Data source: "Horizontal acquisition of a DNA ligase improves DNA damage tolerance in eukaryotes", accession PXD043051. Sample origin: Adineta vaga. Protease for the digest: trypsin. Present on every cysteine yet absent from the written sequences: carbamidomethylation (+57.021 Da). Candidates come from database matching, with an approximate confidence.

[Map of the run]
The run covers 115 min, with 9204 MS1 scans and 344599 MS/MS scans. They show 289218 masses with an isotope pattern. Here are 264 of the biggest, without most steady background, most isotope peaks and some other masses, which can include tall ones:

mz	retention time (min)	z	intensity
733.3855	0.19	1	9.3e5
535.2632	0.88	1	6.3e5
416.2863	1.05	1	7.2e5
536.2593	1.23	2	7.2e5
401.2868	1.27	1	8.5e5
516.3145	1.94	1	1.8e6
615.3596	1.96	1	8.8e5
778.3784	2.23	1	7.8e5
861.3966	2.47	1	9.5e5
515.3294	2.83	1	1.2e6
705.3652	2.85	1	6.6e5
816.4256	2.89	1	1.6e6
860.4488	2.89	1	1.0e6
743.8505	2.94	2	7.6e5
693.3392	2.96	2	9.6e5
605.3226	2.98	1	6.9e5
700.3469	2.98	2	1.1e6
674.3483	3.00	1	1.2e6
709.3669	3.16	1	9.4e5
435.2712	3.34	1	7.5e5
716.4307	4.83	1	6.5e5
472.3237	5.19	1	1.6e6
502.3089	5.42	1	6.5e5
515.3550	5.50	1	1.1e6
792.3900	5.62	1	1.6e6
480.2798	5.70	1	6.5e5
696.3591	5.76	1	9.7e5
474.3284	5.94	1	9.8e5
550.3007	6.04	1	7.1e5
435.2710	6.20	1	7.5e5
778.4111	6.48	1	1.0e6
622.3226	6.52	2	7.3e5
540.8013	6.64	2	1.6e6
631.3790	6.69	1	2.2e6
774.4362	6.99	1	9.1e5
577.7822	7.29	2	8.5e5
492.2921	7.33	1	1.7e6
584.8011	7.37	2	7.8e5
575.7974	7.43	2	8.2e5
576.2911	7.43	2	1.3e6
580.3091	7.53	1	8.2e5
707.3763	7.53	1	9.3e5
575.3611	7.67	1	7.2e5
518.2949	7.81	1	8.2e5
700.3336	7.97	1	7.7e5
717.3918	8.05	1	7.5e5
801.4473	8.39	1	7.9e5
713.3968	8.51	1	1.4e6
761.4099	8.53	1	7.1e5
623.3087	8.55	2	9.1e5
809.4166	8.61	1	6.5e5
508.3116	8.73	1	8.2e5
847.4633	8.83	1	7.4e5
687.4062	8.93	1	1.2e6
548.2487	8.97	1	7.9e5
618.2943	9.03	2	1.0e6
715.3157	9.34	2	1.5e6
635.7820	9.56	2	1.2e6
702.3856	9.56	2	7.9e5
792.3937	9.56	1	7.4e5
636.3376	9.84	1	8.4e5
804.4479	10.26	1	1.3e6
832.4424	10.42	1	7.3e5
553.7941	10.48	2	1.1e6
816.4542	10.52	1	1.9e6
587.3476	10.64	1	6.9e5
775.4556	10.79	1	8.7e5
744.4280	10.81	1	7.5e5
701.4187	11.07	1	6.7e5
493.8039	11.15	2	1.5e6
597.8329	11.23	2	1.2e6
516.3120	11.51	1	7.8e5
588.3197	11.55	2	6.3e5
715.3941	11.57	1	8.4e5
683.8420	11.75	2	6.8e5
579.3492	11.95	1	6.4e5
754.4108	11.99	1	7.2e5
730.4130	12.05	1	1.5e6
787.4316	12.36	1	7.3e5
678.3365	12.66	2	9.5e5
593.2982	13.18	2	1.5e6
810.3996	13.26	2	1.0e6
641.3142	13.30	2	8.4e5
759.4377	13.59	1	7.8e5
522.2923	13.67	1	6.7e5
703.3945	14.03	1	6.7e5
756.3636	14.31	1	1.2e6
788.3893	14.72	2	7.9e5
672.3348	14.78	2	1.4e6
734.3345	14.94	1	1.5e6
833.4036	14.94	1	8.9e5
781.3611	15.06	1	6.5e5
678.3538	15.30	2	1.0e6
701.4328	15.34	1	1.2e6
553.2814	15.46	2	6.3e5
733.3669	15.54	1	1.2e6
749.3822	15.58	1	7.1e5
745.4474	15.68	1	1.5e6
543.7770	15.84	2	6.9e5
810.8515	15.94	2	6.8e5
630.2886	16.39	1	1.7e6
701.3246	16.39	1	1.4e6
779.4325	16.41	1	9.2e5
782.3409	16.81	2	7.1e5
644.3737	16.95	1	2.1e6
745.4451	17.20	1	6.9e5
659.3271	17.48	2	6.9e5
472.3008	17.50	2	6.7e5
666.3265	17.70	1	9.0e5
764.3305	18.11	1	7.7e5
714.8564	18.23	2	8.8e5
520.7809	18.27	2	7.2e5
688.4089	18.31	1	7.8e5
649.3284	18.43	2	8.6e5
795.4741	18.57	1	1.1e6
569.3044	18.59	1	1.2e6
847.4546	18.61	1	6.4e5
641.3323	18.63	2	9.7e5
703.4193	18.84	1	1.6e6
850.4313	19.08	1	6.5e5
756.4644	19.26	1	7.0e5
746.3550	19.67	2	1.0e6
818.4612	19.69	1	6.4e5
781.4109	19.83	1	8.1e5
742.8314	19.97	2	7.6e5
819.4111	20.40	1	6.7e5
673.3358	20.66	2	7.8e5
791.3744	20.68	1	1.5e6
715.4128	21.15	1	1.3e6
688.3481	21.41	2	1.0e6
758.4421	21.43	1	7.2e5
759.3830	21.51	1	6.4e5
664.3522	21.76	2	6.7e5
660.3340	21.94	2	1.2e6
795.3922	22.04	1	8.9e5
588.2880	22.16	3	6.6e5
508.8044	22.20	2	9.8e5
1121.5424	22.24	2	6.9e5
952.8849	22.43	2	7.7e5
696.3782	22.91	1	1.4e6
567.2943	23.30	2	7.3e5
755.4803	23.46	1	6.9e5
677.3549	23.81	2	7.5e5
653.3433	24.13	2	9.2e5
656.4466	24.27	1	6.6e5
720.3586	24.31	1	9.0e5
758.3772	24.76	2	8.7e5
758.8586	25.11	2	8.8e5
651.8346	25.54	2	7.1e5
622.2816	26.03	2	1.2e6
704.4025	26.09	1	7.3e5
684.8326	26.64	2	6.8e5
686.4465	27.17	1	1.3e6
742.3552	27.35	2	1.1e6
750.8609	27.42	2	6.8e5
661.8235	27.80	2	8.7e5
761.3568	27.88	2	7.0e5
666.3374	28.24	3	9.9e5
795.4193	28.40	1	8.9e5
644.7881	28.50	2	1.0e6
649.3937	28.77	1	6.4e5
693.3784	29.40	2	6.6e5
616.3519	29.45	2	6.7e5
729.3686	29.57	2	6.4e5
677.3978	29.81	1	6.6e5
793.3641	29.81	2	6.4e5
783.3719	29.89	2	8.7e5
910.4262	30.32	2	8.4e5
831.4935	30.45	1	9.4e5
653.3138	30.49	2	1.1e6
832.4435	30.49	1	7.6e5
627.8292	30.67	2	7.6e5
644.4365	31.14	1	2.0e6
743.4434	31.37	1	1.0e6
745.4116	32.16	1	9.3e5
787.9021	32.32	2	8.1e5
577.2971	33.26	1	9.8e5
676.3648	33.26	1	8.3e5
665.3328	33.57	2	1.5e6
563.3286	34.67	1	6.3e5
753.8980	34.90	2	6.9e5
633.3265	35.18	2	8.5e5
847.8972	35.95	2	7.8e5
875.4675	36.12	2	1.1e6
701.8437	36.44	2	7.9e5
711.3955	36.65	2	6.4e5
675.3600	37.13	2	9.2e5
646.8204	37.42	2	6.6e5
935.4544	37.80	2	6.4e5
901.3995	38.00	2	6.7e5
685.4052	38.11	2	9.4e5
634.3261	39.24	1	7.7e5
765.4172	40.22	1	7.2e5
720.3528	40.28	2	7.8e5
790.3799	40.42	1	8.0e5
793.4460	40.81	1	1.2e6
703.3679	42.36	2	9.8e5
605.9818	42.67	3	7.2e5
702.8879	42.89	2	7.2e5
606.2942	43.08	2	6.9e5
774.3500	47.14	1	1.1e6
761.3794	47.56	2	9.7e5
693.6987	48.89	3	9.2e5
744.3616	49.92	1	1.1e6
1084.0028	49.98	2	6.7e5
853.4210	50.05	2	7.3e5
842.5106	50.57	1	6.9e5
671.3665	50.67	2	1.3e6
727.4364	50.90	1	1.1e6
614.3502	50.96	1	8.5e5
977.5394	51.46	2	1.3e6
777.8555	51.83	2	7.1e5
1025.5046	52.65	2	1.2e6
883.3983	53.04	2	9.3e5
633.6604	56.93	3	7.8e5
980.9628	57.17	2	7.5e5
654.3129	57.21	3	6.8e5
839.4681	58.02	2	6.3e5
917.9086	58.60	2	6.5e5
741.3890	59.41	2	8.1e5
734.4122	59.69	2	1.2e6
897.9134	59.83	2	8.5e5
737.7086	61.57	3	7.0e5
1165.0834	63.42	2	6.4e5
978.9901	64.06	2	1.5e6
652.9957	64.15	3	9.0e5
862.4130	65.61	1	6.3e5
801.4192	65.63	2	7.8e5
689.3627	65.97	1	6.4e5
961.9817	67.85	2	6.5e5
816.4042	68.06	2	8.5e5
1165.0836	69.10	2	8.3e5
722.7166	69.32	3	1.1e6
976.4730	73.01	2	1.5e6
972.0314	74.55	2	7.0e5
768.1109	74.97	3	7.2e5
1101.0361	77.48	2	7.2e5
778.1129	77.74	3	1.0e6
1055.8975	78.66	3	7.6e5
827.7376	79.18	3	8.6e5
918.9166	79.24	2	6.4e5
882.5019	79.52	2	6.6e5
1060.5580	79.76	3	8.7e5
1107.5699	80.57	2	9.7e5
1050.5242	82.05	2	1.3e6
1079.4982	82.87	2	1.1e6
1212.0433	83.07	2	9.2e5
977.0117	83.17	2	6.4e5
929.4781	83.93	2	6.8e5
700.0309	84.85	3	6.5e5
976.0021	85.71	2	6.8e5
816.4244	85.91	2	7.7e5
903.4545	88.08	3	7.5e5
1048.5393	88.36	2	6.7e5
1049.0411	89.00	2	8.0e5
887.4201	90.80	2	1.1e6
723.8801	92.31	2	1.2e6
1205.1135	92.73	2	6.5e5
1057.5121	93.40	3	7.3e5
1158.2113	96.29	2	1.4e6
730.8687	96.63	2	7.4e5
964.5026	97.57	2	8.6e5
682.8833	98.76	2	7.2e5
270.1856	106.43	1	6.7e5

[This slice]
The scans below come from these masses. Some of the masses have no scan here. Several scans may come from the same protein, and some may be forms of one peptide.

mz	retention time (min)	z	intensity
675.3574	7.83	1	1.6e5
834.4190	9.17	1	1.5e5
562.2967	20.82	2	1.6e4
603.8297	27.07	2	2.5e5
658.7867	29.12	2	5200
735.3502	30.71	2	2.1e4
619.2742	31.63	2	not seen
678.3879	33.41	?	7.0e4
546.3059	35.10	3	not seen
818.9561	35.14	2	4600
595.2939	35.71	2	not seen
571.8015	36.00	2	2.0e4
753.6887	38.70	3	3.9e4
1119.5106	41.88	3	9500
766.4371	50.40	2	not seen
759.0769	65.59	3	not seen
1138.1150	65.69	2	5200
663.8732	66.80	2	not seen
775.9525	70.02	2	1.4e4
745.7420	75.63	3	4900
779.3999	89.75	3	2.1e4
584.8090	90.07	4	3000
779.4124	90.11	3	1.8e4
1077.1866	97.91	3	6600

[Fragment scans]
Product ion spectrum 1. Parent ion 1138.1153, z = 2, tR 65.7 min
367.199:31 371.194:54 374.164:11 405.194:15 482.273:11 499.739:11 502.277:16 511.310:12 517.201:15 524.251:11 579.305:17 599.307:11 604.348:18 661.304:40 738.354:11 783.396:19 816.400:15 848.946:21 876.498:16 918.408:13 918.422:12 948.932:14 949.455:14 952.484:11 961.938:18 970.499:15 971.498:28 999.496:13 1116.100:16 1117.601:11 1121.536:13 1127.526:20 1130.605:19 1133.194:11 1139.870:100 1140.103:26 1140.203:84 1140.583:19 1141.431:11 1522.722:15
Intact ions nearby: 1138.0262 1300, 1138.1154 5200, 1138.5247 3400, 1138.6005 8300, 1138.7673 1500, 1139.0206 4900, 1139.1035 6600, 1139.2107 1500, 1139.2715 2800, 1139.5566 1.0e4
Match: TLGHDHPAVAATLNNLAVLYGK, probability 0.60
Source protein: Kinesin light chain (EDS130_LOCUS15015, A0A814H0H5, Adineta ricciae), if the peptide is right
Assignments: {"b6": 661.304, "y3": 367.199, "b17 2+": 848.946, "y17 2+": 876.498, "b10": 999.496, "b5": 524.251}

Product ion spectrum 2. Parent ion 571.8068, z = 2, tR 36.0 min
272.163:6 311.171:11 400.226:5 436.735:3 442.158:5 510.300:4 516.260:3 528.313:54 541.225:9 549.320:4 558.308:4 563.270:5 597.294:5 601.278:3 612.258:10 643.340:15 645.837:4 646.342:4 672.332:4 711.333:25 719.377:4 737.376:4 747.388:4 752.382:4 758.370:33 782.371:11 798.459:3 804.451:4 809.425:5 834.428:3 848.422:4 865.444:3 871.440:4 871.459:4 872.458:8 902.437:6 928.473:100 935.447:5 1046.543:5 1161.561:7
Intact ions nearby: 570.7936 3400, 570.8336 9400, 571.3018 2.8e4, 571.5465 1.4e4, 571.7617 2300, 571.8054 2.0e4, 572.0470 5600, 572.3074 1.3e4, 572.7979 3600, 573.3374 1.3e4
Match: TLGIDDPNVAK, probability 0.99
Source protein: Kinesin light chain (EDS130_LOCUS15015, A0A814H0H5, Adineta ricciae)
Assignments: {"y9": 928.473, "y5": 528.313, "y7": 758.370, "y6": 643.340, "int(PNV)": 311.171, "b3": 272.163, "int(DDPN)": 442.158, "b6-H2O": 597.294, "y8": 871.459}

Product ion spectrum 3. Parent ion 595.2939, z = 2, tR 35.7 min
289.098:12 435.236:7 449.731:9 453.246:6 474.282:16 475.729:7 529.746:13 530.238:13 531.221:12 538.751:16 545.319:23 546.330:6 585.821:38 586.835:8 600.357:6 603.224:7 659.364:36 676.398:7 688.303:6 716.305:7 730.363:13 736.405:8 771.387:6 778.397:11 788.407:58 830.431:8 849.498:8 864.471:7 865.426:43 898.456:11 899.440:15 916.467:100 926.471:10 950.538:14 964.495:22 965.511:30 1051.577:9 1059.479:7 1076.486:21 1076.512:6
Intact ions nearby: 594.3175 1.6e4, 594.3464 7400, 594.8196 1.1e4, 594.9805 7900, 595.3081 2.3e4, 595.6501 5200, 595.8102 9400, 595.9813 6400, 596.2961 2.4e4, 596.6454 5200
Match: LCQENAWLR, probability 0.99
Source protein: Kinesin light chain (EDS130_LOCUS15015, A0A814H0H5, Adineta ricciae)
Assignments: {"y7": 916.467, "y6": 788.407, "y5": 659.364, "y4": 545.319, "y8": 1076.486, "y8 2+": 538.751, "y3": 474.282, "y7-NH3": 899.440, "y8-H2O 2+": 529.746, "y8-NH3 2+": 530.238, "b4": 531.221, "int(CQ)": 289.098, "y7-H2O": 898.456, "y7-H2O 2+": 449.731, "y8-NH3": 1059.479, "b6": 716.305, "y6-NH3": 771.387}

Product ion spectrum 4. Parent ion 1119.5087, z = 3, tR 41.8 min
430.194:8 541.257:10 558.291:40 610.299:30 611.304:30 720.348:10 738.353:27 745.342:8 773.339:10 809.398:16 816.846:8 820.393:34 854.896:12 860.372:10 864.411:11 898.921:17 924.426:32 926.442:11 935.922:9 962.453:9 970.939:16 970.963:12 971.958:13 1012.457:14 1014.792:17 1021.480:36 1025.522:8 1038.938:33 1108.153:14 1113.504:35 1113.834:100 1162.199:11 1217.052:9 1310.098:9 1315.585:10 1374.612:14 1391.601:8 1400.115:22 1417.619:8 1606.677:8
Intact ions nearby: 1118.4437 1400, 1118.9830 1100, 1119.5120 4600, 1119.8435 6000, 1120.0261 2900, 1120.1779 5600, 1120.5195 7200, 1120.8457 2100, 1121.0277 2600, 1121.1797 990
Match: DPSNKPPVPGQQQENSSGATGGNYDAQGGWYK with a sodium ion in place of a proton (+21.982 Da); the site is not settled, probability 0.40
Source protein: Kinesin light chain (EDS130_LOCUS15015, A0A814H0H5, Adineta ricciae), if the peptide is right
Assignments: {"p-NH3 3+": 1113.834, "b20 2+": 1021.480, "p-H2O 3+": 1113.504, "y8": 924.426, "y5": 610.299, "y6": 738.353, "y7": 809.398, "b19 2+": 970.939, "b20-H2O 2+": 1012.457, "b16-NH3 2+": 854.896, "y12": 1315.585, "b24 2+": 1217.052, "b26 2+": 1310.098}

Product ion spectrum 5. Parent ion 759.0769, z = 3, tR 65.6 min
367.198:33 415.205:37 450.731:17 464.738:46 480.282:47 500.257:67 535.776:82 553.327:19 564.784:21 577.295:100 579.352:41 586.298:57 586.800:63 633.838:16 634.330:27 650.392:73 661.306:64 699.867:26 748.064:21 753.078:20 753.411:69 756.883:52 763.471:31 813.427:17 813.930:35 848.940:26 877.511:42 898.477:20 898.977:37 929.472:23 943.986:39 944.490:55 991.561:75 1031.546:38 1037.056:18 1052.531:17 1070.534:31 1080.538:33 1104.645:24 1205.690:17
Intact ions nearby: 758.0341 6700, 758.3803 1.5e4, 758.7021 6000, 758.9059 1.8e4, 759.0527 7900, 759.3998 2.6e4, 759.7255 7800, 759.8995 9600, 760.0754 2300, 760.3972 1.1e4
Match: TLGHDHPAVAATLNNLAVLYGK, probability 0.99
Source protein: Kinesin light chain (EDS130_LOCUS15015, A0A814H0H5, Adineta ricciae)
Assignments: {"b12-H2O 2+": 577.295, "b11 2+": 535.776, "y9": 991.561, "y6": 650.392, "p-NH3 3+": 753.411, "b10 2+": 500.257, "b6": 661.306, "b12 2+ 13C": 586.800, "b12 2+": 586.298, "b15 2+": 756.883, "y4": 480.282, "b9 2+": 464.738, "y8": 877.511, "y5": 579.352, "b8 2+": 415.205, "b18 2+ 13C": 898.977, "y3": 367.198, "b11": 1070.534, "y7": 763.471, "b17 2+": 848.940, "b14 2+": 699.867, "y10": 1104.645, "p-H2O 3+": 753.078, "b18 2+": 898.477, "y11": 1205.690, "b16 2+": 813.427, "b11-H2O": 1052.531, "b13-H2O 2+": 633.838}

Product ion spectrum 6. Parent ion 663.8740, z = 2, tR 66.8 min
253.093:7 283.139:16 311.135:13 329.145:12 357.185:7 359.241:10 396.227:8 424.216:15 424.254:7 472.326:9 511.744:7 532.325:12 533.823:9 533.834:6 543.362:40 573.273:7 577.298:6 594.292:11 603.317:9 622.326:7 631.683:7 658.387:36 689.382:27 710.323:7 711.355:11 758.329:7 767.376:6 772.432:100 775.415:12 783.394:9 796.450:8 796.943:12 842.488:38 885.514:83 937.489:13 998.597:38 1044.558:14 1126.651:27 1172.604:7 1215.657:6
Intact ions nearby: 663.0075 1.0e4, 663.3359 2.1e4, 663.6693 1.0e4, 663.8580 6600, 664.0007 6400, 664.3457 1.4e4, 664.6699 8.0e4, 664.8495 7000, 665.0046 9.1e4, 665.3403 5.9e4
Match: EAGALLNDALAIR, probability 0.99
Source protein: a variant or close relative of Kinesin light chain (EDS130_LOCUS15015, A0A814H0H5, Adineta ricciae)
Assignments: {"y7": 772.432, "y8": 885.514, "y5": 543.362, "y9": 998.597, "y6": 658.387, "y11": 1126.651, "b5-H2O": 424.216, "b4-H2O": 311.135, "b4": 329.145, "y3": 359.241, "y4": 472.326}

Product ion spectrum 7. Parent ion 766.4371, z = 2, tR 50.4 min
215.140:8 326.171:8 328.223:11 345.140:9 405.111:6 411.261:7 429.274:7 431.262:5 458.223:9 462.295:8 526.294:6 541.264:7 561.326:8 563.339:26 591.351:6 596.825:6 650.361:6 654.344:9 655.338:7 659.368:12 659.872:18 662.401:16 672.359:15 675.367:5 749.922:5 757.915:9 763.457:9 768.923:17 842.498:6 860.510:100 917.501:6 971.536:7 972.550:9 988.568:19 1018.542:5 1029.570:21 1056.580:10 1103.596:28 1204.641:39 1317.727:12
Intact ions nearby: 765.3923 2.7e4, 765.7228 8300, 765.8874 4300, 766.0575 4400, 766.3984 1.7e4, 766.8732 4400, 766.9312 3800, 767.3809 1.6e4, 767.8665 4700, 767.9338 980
Match: TILTDQPTVTTTLK, probability 0.99
Source protein: a variant or close relative of Kinesin light chain (EDS130_LOCUS15015, A0A814H0H5, Adineta ricciae)
Assignments: {"y8": 860.510, "y11": 1204.641, "y10": 1103.596, "y5": 563.339, "y9": 988.568, "y12 2+ 13C": 659.872, "b6": 672.359, "y12": 1317.727, "y12 2+": 659.368, "b3": 328.223, "int(LTDQ)": 458.223, "p-NH3 2+": 757.915, "y7": 763.457, "b6-H2O": 654.344, "int(TDQ)": 345.140, "y4": 462.295, "b2": 215.140, "b6-NH3": 655.338, "b4-H2O": 411.261, "b4": 429.274, "y9-NH3": 971.536, "b5-H2O": 526.294, "y12-H2O 2+": 650.361, "y8-H2O": 842.498}

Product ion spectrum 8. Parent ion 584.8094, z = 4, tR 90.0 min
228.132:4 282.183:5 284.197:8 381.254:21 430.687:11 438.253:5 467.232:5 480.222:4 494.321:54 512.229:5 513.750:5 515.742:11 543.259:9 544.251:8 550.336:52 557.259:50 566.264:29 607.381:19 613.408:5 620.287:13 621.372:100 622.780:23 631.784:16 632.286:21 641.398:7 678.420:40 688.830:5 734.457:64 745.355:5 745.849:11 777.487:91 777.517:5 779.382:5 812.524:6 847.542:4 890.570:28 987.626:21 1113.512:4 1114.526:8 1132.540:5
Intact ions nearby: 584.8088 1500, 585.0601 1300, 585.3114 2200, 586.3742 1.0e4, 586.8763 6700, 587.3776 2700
Match: TSGHQHPDVATMLNILALVYR, probability 0.90
Source protein: Kinesin light chain (EDS130_LOCUS15015, A0A814H0H5, Adineta ricciae)
Assignments: {"y5": 621.372, "y6": 734.457, "y4": 550.336, "b11-H2O 2+": 557.259, "b11 2+": 566.264, "b12-H2O 2+": 622.780, "b12 2+ 13C": 632.286, "b12 2+": 631.784, "b8 2+": 430.687, "b10 2+": 515.742, "int(ALV)": 284.197, "int(LN)": 228.132, "y7": 847.542, "b11-H2O": 1113.512, "b9 2+": 480.222}

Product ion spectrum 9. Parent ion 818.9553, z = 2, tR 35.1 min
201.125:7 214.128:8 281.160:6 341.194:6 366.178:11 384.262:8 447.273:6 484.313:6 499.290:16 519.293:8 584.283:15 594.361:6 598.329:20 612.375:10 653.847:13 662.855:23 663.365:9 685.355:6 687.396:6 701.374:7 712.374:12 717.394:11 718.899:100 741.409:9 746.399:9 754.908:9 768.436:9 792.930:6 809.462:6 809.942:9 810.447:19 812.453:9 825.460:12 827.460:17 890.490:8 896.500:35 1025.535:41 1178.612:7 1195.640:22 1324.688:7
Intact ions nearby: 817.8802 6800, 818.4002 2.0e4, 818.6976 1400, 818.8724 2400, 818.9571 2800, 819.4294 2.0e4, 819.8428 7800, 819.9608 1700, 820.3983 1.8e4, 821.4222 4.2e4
Match: TVIQGLEALKNEHGK, probability 0.99
Source protein: Kinesin light chain (EDS130_LOCUS15015, A0A814H0H5, Adineta ricciae)
Assignments: {"y13 2+": 718.899, "y9": 1025.535, "y8": 896.500, "y11": 1195.640, "y11 2+": 598.329, "p-NH3 2+": 810.447, "b5": 499.290, "y5": 584.283, "y12-NH3 2+": 653.847, "y7": 825.460, "y6": 712.374, "b13 2+": 717.394, "b6": 612.375, "p-H2O 2+": 809.942, "b7": 741.409, "y14 2+": 768.436, "b8": 812.453, "y11-NH3": 1178.612, "b2": 201.125, "y3": 341.194, "b6-H2O": 594.361}

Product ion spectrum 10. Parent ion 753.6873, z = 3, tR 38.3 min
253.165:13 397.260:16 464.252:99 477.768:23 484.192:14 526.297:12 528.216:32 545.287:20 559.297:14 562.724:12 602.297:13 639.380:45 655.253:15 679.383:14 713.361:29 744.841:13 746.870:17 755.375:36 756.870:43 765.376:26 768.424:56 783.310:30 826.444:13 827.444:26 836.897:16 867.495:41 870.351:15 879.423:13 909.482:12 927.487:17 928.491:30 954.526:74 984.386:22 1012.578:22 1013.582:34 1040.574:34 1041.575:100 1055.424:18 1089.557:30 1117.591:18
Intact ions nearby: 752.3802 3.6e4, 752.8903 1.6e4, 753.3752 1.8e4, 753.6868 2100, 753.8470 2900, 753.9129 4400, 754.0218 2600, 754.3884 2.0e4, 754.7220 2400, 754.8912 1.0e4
Match: LHDCEQSNASYSVELEHLK, probability 0.99
Source protein: Kinesin light chain (EDS130_LOCUS15015, A0A814H0H5, Adineta ricciae)
Assignments: {"y8": 954.526, "y6": 768.424, "y5": 639.380, "y7": 867.495, "b9 2+": 528.216, "b6": 783.310, "y8 2+": 477.768, "b8": 984.386, "b9": 1055.424, "y9": 1117.591, "y3": 397.260, "b7": 870.351, "b5": 655.253, "y9 2+": 559.297, "y4": 526.297, "b10-H2O 2+": 562.724}

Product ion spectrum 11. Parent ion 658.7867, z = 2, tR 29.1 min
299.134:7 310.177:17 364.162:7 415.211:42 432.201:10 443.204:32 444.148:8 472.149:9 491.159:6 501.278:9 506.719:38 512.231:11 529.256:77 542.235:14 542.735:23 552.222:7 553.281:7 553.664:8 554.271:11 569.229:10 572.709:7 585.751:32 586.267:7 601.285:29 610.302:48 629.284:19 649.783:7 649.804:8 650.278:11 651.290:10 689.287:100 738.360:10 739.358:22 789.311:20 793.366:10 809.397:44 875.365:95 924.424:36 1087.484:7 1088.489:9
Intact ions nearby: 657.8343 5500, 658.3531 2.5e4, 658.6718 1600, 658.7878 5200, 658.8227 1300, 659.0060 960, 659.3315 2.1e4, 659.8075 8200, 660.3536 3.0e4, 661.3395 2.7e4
Match: GGNYDAQGGWYK isolated at M+1, probability 0.65; GGN(+0.98)YDAQGGWYK, probability 0.30
Either deamidation, or the instrument picked a heavier isotope.
Source protein: Kinesin light chain (EDS130_LOCUS15015, A0A814H0H5, Adineta ricciae)
Assignments, assuming the first: {"y5": 610.302, "y7": 809.397, "y8": 924.424, "y6 13C": 739.358, "y2": 310.177, "y6": 738.360, "y9 13C": 1088.489, "y4": 553.281, "p-NH3 2+": 649.783, "y9": 1087.484}

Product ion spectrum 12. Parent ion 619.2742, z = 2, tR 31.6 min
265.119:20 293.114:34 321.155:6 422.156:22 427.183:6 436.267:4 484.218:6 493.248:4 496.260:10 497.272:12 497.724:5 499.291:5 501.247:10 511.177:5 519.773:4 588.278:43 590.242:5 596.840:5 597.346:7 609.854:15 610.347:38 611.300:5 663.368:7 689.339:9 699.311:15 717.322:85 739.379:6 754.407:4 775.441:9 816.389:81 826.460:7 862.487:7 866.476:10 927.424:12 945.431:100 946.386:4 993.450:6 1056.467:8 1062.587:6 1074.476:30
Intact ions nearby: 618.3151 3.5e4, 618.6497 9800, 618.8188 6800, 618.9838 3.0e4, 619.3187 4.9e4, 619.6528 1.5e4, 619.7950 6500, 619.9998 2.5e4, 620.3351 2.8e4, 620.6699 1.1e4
Match: no confident match

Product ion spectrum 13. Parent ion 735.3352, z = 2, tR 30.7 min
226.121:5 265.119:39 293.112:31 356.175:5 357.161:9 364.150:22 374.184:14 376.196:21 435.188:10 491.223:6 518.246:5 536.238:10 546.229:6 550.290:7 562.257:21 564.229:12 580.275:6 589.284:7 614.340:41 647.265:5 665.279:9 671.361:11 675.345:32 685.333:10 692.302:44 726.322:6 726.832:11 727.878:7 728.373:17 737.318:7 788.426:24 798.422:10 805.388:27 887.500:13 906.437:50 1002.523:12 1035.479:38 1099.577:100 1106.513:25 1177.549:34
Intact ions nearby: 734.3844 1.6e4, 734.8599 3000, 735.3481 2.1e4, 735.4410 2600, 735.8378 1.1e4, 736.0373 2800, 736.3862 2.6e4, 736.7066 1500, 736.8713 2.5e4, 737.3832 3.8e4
Match: YEAAETLENCAAK, probability 0.99
Source protein: Kinesin light chain (EDS130_LOCUS15015, A0A814H0H5, Adineta ricciae)
Assignments: {"y8": 906.437, "y6": 692.302, "a2": 265.119, "y9": 1035.479, "y11": 1177.549, "b2": 293.112, "y7": 805.388, "y10": 1106.513, "b3": 364.150, "b5": 564.229, "p-NH3 2+": 726.832, "b4": 435.188, "a5": 536.238, "b6": 665.279, "y11 2+": 589.284, "y11-H2O 2+": 580.275, "p-H2O 2+": 726.322, "b5-H2O": 546.229, "y9 2+": 518.246, "b6-H2O": 647.265}

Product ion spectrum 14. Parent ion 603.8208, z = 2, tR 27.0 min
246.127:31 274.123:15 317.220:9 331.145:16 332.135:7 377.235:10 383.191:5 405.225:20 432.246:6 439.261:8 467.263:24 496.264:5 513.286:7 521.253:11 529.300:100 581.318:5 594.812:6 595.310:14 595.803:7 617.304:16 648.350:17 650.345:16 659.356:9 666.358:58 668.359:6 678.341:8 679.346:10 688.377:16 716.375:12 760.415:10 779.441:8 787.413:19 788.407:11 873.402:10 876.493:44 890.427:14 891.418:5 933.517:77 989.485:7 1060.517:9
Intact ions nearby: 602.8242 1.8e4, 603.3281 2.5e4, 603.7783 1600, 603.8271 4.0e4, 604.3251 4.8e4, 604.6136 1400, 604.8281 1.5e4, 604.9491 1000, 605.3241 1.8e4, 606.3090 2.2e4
Match: CLGPLHPDVAK, probability 0.99
Source protein: a variant or close relative of Kinesin light chain (EDS130_LOCUS15015, A0A814H0H5, Adineta ricciae)
Assignments: {"y5": 529.300, "y9": 933.517, "y6": 666.358, "y8": 876.493, "a2": 246.127, "y9 2+": 467.263, "int(GPLH)": 405.225, "y6-H2O": 648.350, "b3": 331.145, "a6": 650.345, "b2": 274.123, "p-NH3 2+": 595.310, "b8": 890.427, "int(PLHPDV)": 659.356, "y3": 317.220, "b10": 1060.517, "y7": 779.441, "b6": 678.341, "b9": 989.485, "p-H2O 2+": 594.812, "y4": 432.246, "int(PDVA)": 383.191}

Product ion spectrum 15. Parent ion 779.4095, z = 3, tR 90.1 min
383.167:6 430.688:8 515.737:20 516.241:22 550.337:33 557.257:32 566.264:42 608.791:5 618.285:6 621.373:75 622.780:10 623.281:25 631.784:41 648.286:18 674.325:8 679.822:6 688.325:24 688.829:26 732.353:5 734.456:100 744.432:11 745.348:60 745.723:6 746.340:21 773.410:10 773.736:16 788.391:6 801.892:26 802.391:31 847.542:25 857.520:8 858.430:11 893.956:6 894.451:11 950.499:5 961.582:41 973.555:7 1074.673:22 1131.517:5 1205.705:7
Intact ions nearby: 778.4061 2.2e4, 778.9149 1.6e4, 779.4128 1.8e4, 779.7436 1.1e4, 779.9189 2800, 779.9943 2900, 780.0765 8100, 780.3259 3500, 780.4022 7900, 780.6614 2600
The same neutral mass as scan 8, at another charge and at about the same time. Shared peaks include that scan's b8 2+, b10 2+, b11 2+, b12 2+, y4, y5, y6 and y7.
Match: TSGHQHPDVATMLNILALVYR, probability 0.99
Source protein: Kinesin light chain (EDS130_LOCUS15015, A0A814H0H5, Adineta ricciae)
Assignments: {"y6": 734.456, "y5": 621.373, "b7": 745.348, "b11 2+": 566.264, "y8": 961.582, "b12 2+": 631.784, "y4": 550.337, "b11-H2O 2+": 557.257, "b15 2+ 13C": 802.391, "b13 2+ 13C": 688.829, "b15 2+": 801.892, "y7": 847.542, "b12-NH3 2+": 623.281, "b13 2+": 688.325, "b10 2+ 13C": 516.241, "y9": 1074.673, "b10 2+": 515.737, "b6": 648.286, "p-NH3 3+": 773.736, "b17 2+ 13C": 894.451, "b16 2+": 858.430, "p-H2O 3+": 773.410, "b12-H2O 2+": 622.780, "b8 2+": 430.688, "y10": 1205.705, "b17 2+": 893.956, "b4": 383.167, "b13-NH3 2+": 679.822, "b11": 1131.517, "b18 2+": 950.499}

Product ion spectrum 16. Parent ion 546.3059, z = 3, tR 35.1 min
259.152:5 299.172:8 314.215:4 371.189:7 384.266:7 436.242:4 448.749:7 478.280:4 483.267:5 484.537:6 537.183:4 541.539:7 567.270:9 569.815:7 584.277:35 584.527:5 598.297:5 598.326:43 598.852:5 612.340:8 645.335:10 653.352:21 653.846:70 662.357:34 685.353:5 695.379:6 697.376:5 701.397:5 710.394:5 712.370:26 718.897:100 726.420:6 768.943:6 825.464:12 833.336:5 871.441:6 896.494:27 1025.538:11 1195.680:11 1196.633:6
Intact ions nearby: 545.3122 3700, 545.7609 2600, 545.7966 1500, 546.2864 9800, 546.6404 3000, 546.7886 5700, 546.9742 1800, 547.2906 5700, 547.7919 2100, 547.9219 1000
The same neutral mass as scan 9, at another charge and at about the same time. The peaks in common include that scan's y5, y6, y7, y8, y9, y11 2+ and y13 2+.
Match: TVIQGLEALKNEHGK, probability 0.99
Source protein: Kinesin light chain (EDS130_LOCUS15015, A0A814H0H5, Adineta ricciae)
Assignments: {"y13 2+": 718.897, "y12-NH3 2+": 653.846, "y11 2+": 598.326, "y5": 584.277, "y12 2+": 662.357, "y8": 896.494, "y6": 712.370, "y12-H2O 2+": 653.352, "y7": 825.464, "y9": 1025.538, "int(IQG)": 299.172, "y10 2+": 569.815, "y8 2+": 448.749, "y13-NH3 2+": 710.394}

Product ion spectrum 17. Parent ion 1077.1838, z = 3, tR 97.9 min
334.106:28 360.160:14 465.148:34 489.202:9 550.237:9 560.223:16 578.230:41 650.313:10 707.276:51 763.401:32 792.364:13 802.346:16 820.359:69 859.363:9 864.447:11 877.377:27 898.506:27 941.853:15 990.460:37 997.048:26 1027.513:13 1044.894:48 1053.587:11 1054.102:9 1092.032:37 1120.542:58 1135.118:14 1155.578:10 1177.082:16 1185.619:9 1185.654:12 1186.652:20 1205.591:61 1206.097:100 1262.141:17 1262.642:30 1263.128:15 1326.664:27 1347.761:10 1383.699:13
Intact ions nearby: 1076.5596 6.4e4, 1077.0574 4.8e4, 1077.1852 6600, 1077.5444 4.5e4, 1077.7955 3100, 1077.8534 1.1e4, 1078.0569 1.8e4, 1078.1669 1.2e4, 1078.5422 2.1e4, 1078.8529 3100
Match: SMDMIELGIGEAQVMMQLGNHLQNLEAEK, probability 0.90
Source protein: Kinesin light chain (EDS130_LOCUS15015, A0A814H0H5, Adineta ricciae)
Assignments: {"y22 2+ 13C": 1206.097, "b7": 820.359, "y22 2+": 1205.591, "y20 2+": 1120.542, "b6": 707.276, "b5": 578.230, "y19 2+": 1092.032, "b9": 990.460, "b4": 465.148, "y23 2+ 13C": 1262.642, "b3": 334.106, "b8": 877.377, "y24 2+": 1326.664, "y23 2+": 1262.141, "y21 2+": 1177.082, "b7-H2O": 802.346, "b5-H2O": 560.223, "int(DMI)": 360.160, "a7": 792.364, "y18 2+": 1027.513, "int(DMIE)": 489.202, "a5": 550.237, "b8-H2O": 859.363}

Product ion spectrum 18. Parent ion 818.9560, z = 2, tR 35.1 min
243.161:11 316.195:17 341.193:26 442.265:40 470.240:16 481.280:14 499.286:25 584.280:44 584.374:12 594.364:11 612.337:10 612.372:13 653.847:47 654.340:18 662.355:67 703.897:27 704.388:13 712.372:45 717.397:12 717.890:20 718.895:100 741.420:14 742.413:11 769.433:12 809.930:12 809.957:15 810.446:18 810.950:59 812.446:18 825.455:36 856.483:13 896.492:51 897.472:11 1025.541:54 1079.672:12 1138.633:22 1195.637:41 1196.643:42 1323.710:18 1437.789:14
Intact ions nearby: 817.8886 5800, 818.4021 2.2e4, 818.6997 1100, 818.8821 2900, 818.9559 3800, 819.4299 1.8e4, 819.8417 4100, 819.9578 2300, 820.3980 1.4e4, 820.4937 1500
Same precursor as scan 9 and at about the same time. Shared peaks include scan 9's y3, y5, y6, y7, y8, y9, y11 and y13 2+.
Match: TVIQGLEALKNEHGK, probability 0.99
Source protein: Kinesin light chain (EDS130_LOCUS15015, A0A814H0H5, Adineta ricciae)
Assignments: {"y13 2+": 718.895, "y12 2+": 662.355, "y9": 1025.541, "y8": 896.492, "y12-NH3 2+": 653.847, "y6": 712.372, "y5": 584.280, "y11 13C": 1196.643, "y11": 1195.637, "b4": 442.265, "y7": 825.455, "y3": 341.193, "b5": 499.286, "y10": 1138.633, "b8": 812.446, "p-NH3 2+": 810.446, "y12": 1323.710, "y4": 470.240, "p-H2O 2+": 809.957, "b5-H2O": 481.280, "b7": 741.420, "b6": 612.372, "a6": 584.374, "b13 2+": 717.397, "b6-H2O": 594.364}

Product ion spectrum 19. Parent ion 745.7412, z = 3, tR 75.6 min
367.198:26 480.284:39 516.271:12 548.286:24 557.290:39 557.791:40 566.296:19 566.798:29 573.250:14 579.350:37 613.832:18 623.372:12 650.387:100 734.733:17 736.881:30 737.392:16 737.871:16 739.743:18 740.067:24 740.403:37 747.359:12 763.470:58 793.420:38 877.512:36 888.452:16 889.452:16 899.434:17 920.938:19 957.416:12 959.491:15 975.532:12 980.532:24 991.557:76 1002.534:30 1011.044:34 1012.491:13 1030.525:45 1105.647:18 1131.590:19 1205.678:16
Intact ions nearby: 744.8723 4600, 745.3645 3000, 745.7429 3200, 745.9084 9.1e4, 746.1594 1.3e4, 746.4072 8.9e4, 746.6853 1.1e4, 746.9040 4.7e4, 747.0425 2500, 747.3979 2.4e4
Match: TLGPDHPAVAATLNNLAVLYGK, probability 0.99
Source protein: a variant or close relative of Kinesin light chain (EDS130_LOCUS15015, A0A814H0H5, Adineta ricciae)
Assignments: {"y6": 650.387, "y9": 991.557, "y7": 763.470, "b11": 1030.525, "b12-H2O 2+ 13C": 557.791, "b12-H2O 2+": 557.290, "y4": 480.284, "b16 2+": 793.420, "y5": 579.350, "p-NH3 3+ 13C": 740.403, "y8": 877.512, "y20 2+": 1011.044, "b15 2+": 736.881, "y20-NH3 2+": 1002.534, "y3": 367.198, "p-NH3 3+": 740.067, "b12 2+": 566.296, "b12": 1131.590, "b13-H2O 2+": 613.832, "p-H2O 3+": 739.743, "y11": 1205.678, "b9 13C": 889.452, "b9": 888.452, "b10": 959.491}

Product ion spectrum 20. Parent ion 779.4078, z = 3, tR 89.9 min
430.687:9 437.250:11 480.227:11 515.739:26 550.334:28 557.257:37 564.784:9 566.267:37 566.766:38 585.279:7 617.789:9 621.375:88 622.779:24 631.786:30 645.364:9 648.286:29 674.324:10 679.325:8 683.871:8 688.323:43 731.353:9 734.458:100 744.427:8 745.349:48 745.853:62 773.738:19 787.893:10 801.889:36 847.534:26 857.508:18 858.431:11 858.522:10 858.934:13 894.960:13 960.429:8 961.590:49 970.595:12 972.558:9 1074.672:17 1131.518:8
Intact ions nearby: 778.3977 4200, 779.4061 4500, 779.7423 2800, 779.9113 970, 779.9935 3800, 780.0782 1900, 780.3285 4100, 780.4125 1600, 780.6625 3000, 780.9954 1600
Same precursor as scan 15 and at about the same time. Shared peaks include that scan's b15 2+, b16 2+, y4, y5, y6, y7, y8 and y9.
Match: TSGHQHPDVATMLNILALVYR, probability 0.99
Source protein: Kinesin light chain (EDS130_LOCUS15015, A0A814H0H5, Adineta ricciae)
Assignments: {"y6": 734.458, "y5": 621.375, "y8": 961.590, "b7": 745.349, "b13 2+": 688.323, "b11 2+ 13C": 566.766, "b11 2+": 566.267, "b11-H2O 2+": 557.257, "b15 2+": 801.889, "b12 2+": 631.786, "b6": 648.286, "y4": 550.334, "y7": 847.534, "b10 2+": 515.739, "b12-H2O 2+": 622.779, "p-NH3 3+": 773.738, "y9": 1074.672, "b16 2+ 13C": 858.934, "b9 2+": 480.227, "y3": 437.250, "b16 2+": 858.431, "b8 2+": 430.687, "y11-NH3 2+": 645.364, "b11": 1131.518, "b13-H2O 2+": 679.325}

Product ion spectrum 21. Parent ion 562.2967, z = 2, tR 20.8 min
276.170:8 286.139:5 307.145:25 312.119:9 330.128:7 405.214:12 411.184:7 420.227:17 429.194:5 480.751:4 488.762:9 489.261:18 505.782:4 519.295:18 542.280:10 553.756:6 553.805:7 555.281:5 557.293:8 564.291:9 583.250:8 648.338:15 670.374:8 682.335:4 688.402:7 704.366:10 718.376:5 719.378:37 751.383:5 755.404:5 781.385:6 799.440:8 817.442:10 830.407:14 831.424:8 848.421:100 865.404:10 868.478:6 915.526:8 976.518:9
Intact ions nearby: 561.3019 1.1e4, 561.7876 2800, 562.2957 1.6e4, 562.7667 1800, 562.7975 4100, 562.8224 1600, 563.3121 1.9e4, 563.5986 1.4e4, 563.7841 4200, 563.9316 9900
Match: FKEAEVLCK, probability 0.99
Source protein: Kinesin light chain (EDS130_LOCUS15015, A0A814H0H5, Adineta ricciae)
Assignments: {"y7": 848.421, "y6": 719.378, "y2": 307.145, "y4": 519.295, "y3": 420.227, "y5": 648.338, "y7-H2O": 830.407, "b3": 405.214, "b6": 704.366, "b7": 817.442, "y8 2+": 488.762, "int(EAE-H2O)": 312.119, "y8": 976.518, "b2": 276.170, "b7-H2O": 799.440, "int(EAE)": 330.128}

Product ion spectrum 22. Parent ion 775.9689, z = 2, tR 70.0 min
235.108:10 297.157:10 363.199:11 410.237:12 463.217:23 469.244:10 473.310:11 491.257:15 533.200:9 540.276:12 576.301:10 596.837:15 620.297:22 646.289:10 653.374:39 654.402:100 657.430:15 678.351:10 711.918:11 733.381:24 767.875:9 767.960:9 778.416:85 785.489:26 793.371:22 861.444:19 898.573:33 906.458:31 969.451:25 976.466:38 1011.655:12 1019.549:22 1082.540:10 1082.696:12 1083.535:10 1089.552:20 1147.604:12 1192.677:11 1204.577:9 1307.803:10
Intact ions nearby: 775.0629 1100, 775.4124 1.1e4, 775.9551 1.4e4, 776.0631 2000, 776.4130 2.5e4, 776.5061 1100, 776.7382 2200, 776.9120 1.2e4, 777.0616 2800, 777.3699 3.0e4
Match: KDPQAILQALNIVK, probability 0.50; KDPQAIIQALNIVK, probability 0.50
The sequence fits with Ile and with Leu.
Source protein: Kinesin light chain (EDS130_LOCUS15015, A0A814H0H5, Adineta ricciae)
Assignments, assuming the first: {"y12 2+": 654.402, "y8": 898.573, "y7": 785.489, "y6": 657.430, "b11 2+": 596.837, "b5": 540.276, "y9": 1011.655, "int(PQAI)": 410.237, "y10": 1082.696, "b11": 1192.677, "y13 2+": 711.918, "y4": 473.310, "y12": 1307.803, "int(PQA)": 297.157, "b4": 469.244}
Probable second peptide in the scan: ASDMQLLDLETMGK [z=2] - b5 533.200, b6 646.289, y6 678.351, y7 793.371, y8 906.458, y9 1019.549, y10 1147.604

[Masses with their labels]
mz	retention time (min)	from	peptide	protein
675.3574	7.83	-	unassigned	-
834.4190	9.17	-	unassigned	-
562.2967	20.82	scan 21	FKEAEVLCK	Kinesin light chain (A0A814H0H5)
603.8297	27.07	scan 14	CLGPLHPDVAK	a variant or close relative of Kinesin light chain (A0A814H0H5)
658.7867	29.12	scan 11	GGNYDAQGGWYK isolated at M+1 (uncertain)	Kinesin light chain (A0A814H0H5)
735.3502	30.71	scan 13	YEAAETLENCAAK	Kinesin light chain (A0A814H0H5)
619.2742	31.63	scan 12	unassigned	-
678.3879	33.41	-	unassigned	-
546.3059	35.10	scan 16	TVIQGLEALKNEHGK	Kinesin light chain (A0A814H0H5)
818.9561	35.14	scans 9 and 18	TVIQGLEALKNEHGK	Kinesin light chain (A0A814H0H5)
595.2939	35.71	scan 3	LCQENAWLR	Kinesin light chain (A0A814H0H5)
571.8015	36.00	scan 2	TLGIDDPNVAK	Kinesin light chain (A0A814H0H5)
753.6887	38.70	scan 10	LHDCEQSNASYSVELEHLK	Kinesin light chain (A0A814H0H5)
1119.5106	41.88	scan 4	DPSNKPPVPGQQQENSSGATGGNYDAQGGWYK plus a sodium ion in place of a proton (+21.982 Da), site not determined (only a guess)	Kinesin light chain (A0A814H0H5), if the peptide is right
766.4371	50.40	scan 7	TILTDQPTVTTTLK	a variant or close relative of Kinesin light chain (A0A814H0H5)
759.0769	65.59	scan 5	TLGHDHPAVAATLNNLAVLYGK	Kinesin light chain (A0A814H0H5)
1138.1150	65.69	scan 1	TLGHDHPAVAATLNNLAVLYGK (uncertain)	Kinesin light chain (A0A814H0H5), if the peptide is right
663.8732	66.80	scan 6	EAGALLNDALAIR	a variant or close relative of Kinesin light chain (A0A814H0H5)
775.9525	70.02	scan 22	KDPQAILQALNIVK (I or L uncertain)	Kinesin light chain (A0A814H0H5)
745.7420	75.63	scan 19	TLGPDHPAVAATLNNLAVLYGK	a variant or close relative of Kinesin light chain (A0A814H0H5)
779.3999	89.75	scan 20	TSGHQHPDVATMLNILALVYR	Kinesin light chain (A0A814H0H5)
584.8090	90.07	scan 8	TSGHQHPDVATMLNILALVYR	Kinesin light chain (A0A814H0H5)
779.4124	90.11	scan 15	TSGHQHPDVATMLNILALVYR	Kinesin light chain (A0A814H0H5)
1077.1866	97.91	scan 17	SMDMIELGIGEAQVMMQLGNHLQNLEAEK	Kinesin light chain (A0A814H0H5)

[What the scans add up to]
- Scans 2, 3, 5, 6, 7, 8, 9, 10, 11, 13, 14, 15, 16, 17, 18, 19, 20, 21 and 22: 15 peptides of Kinesin light chain (EDS130_LOCUS15015, A0A814H0H5, Adineta ricciae) or of its close relatives. Scans 1 and 4 may belong here too.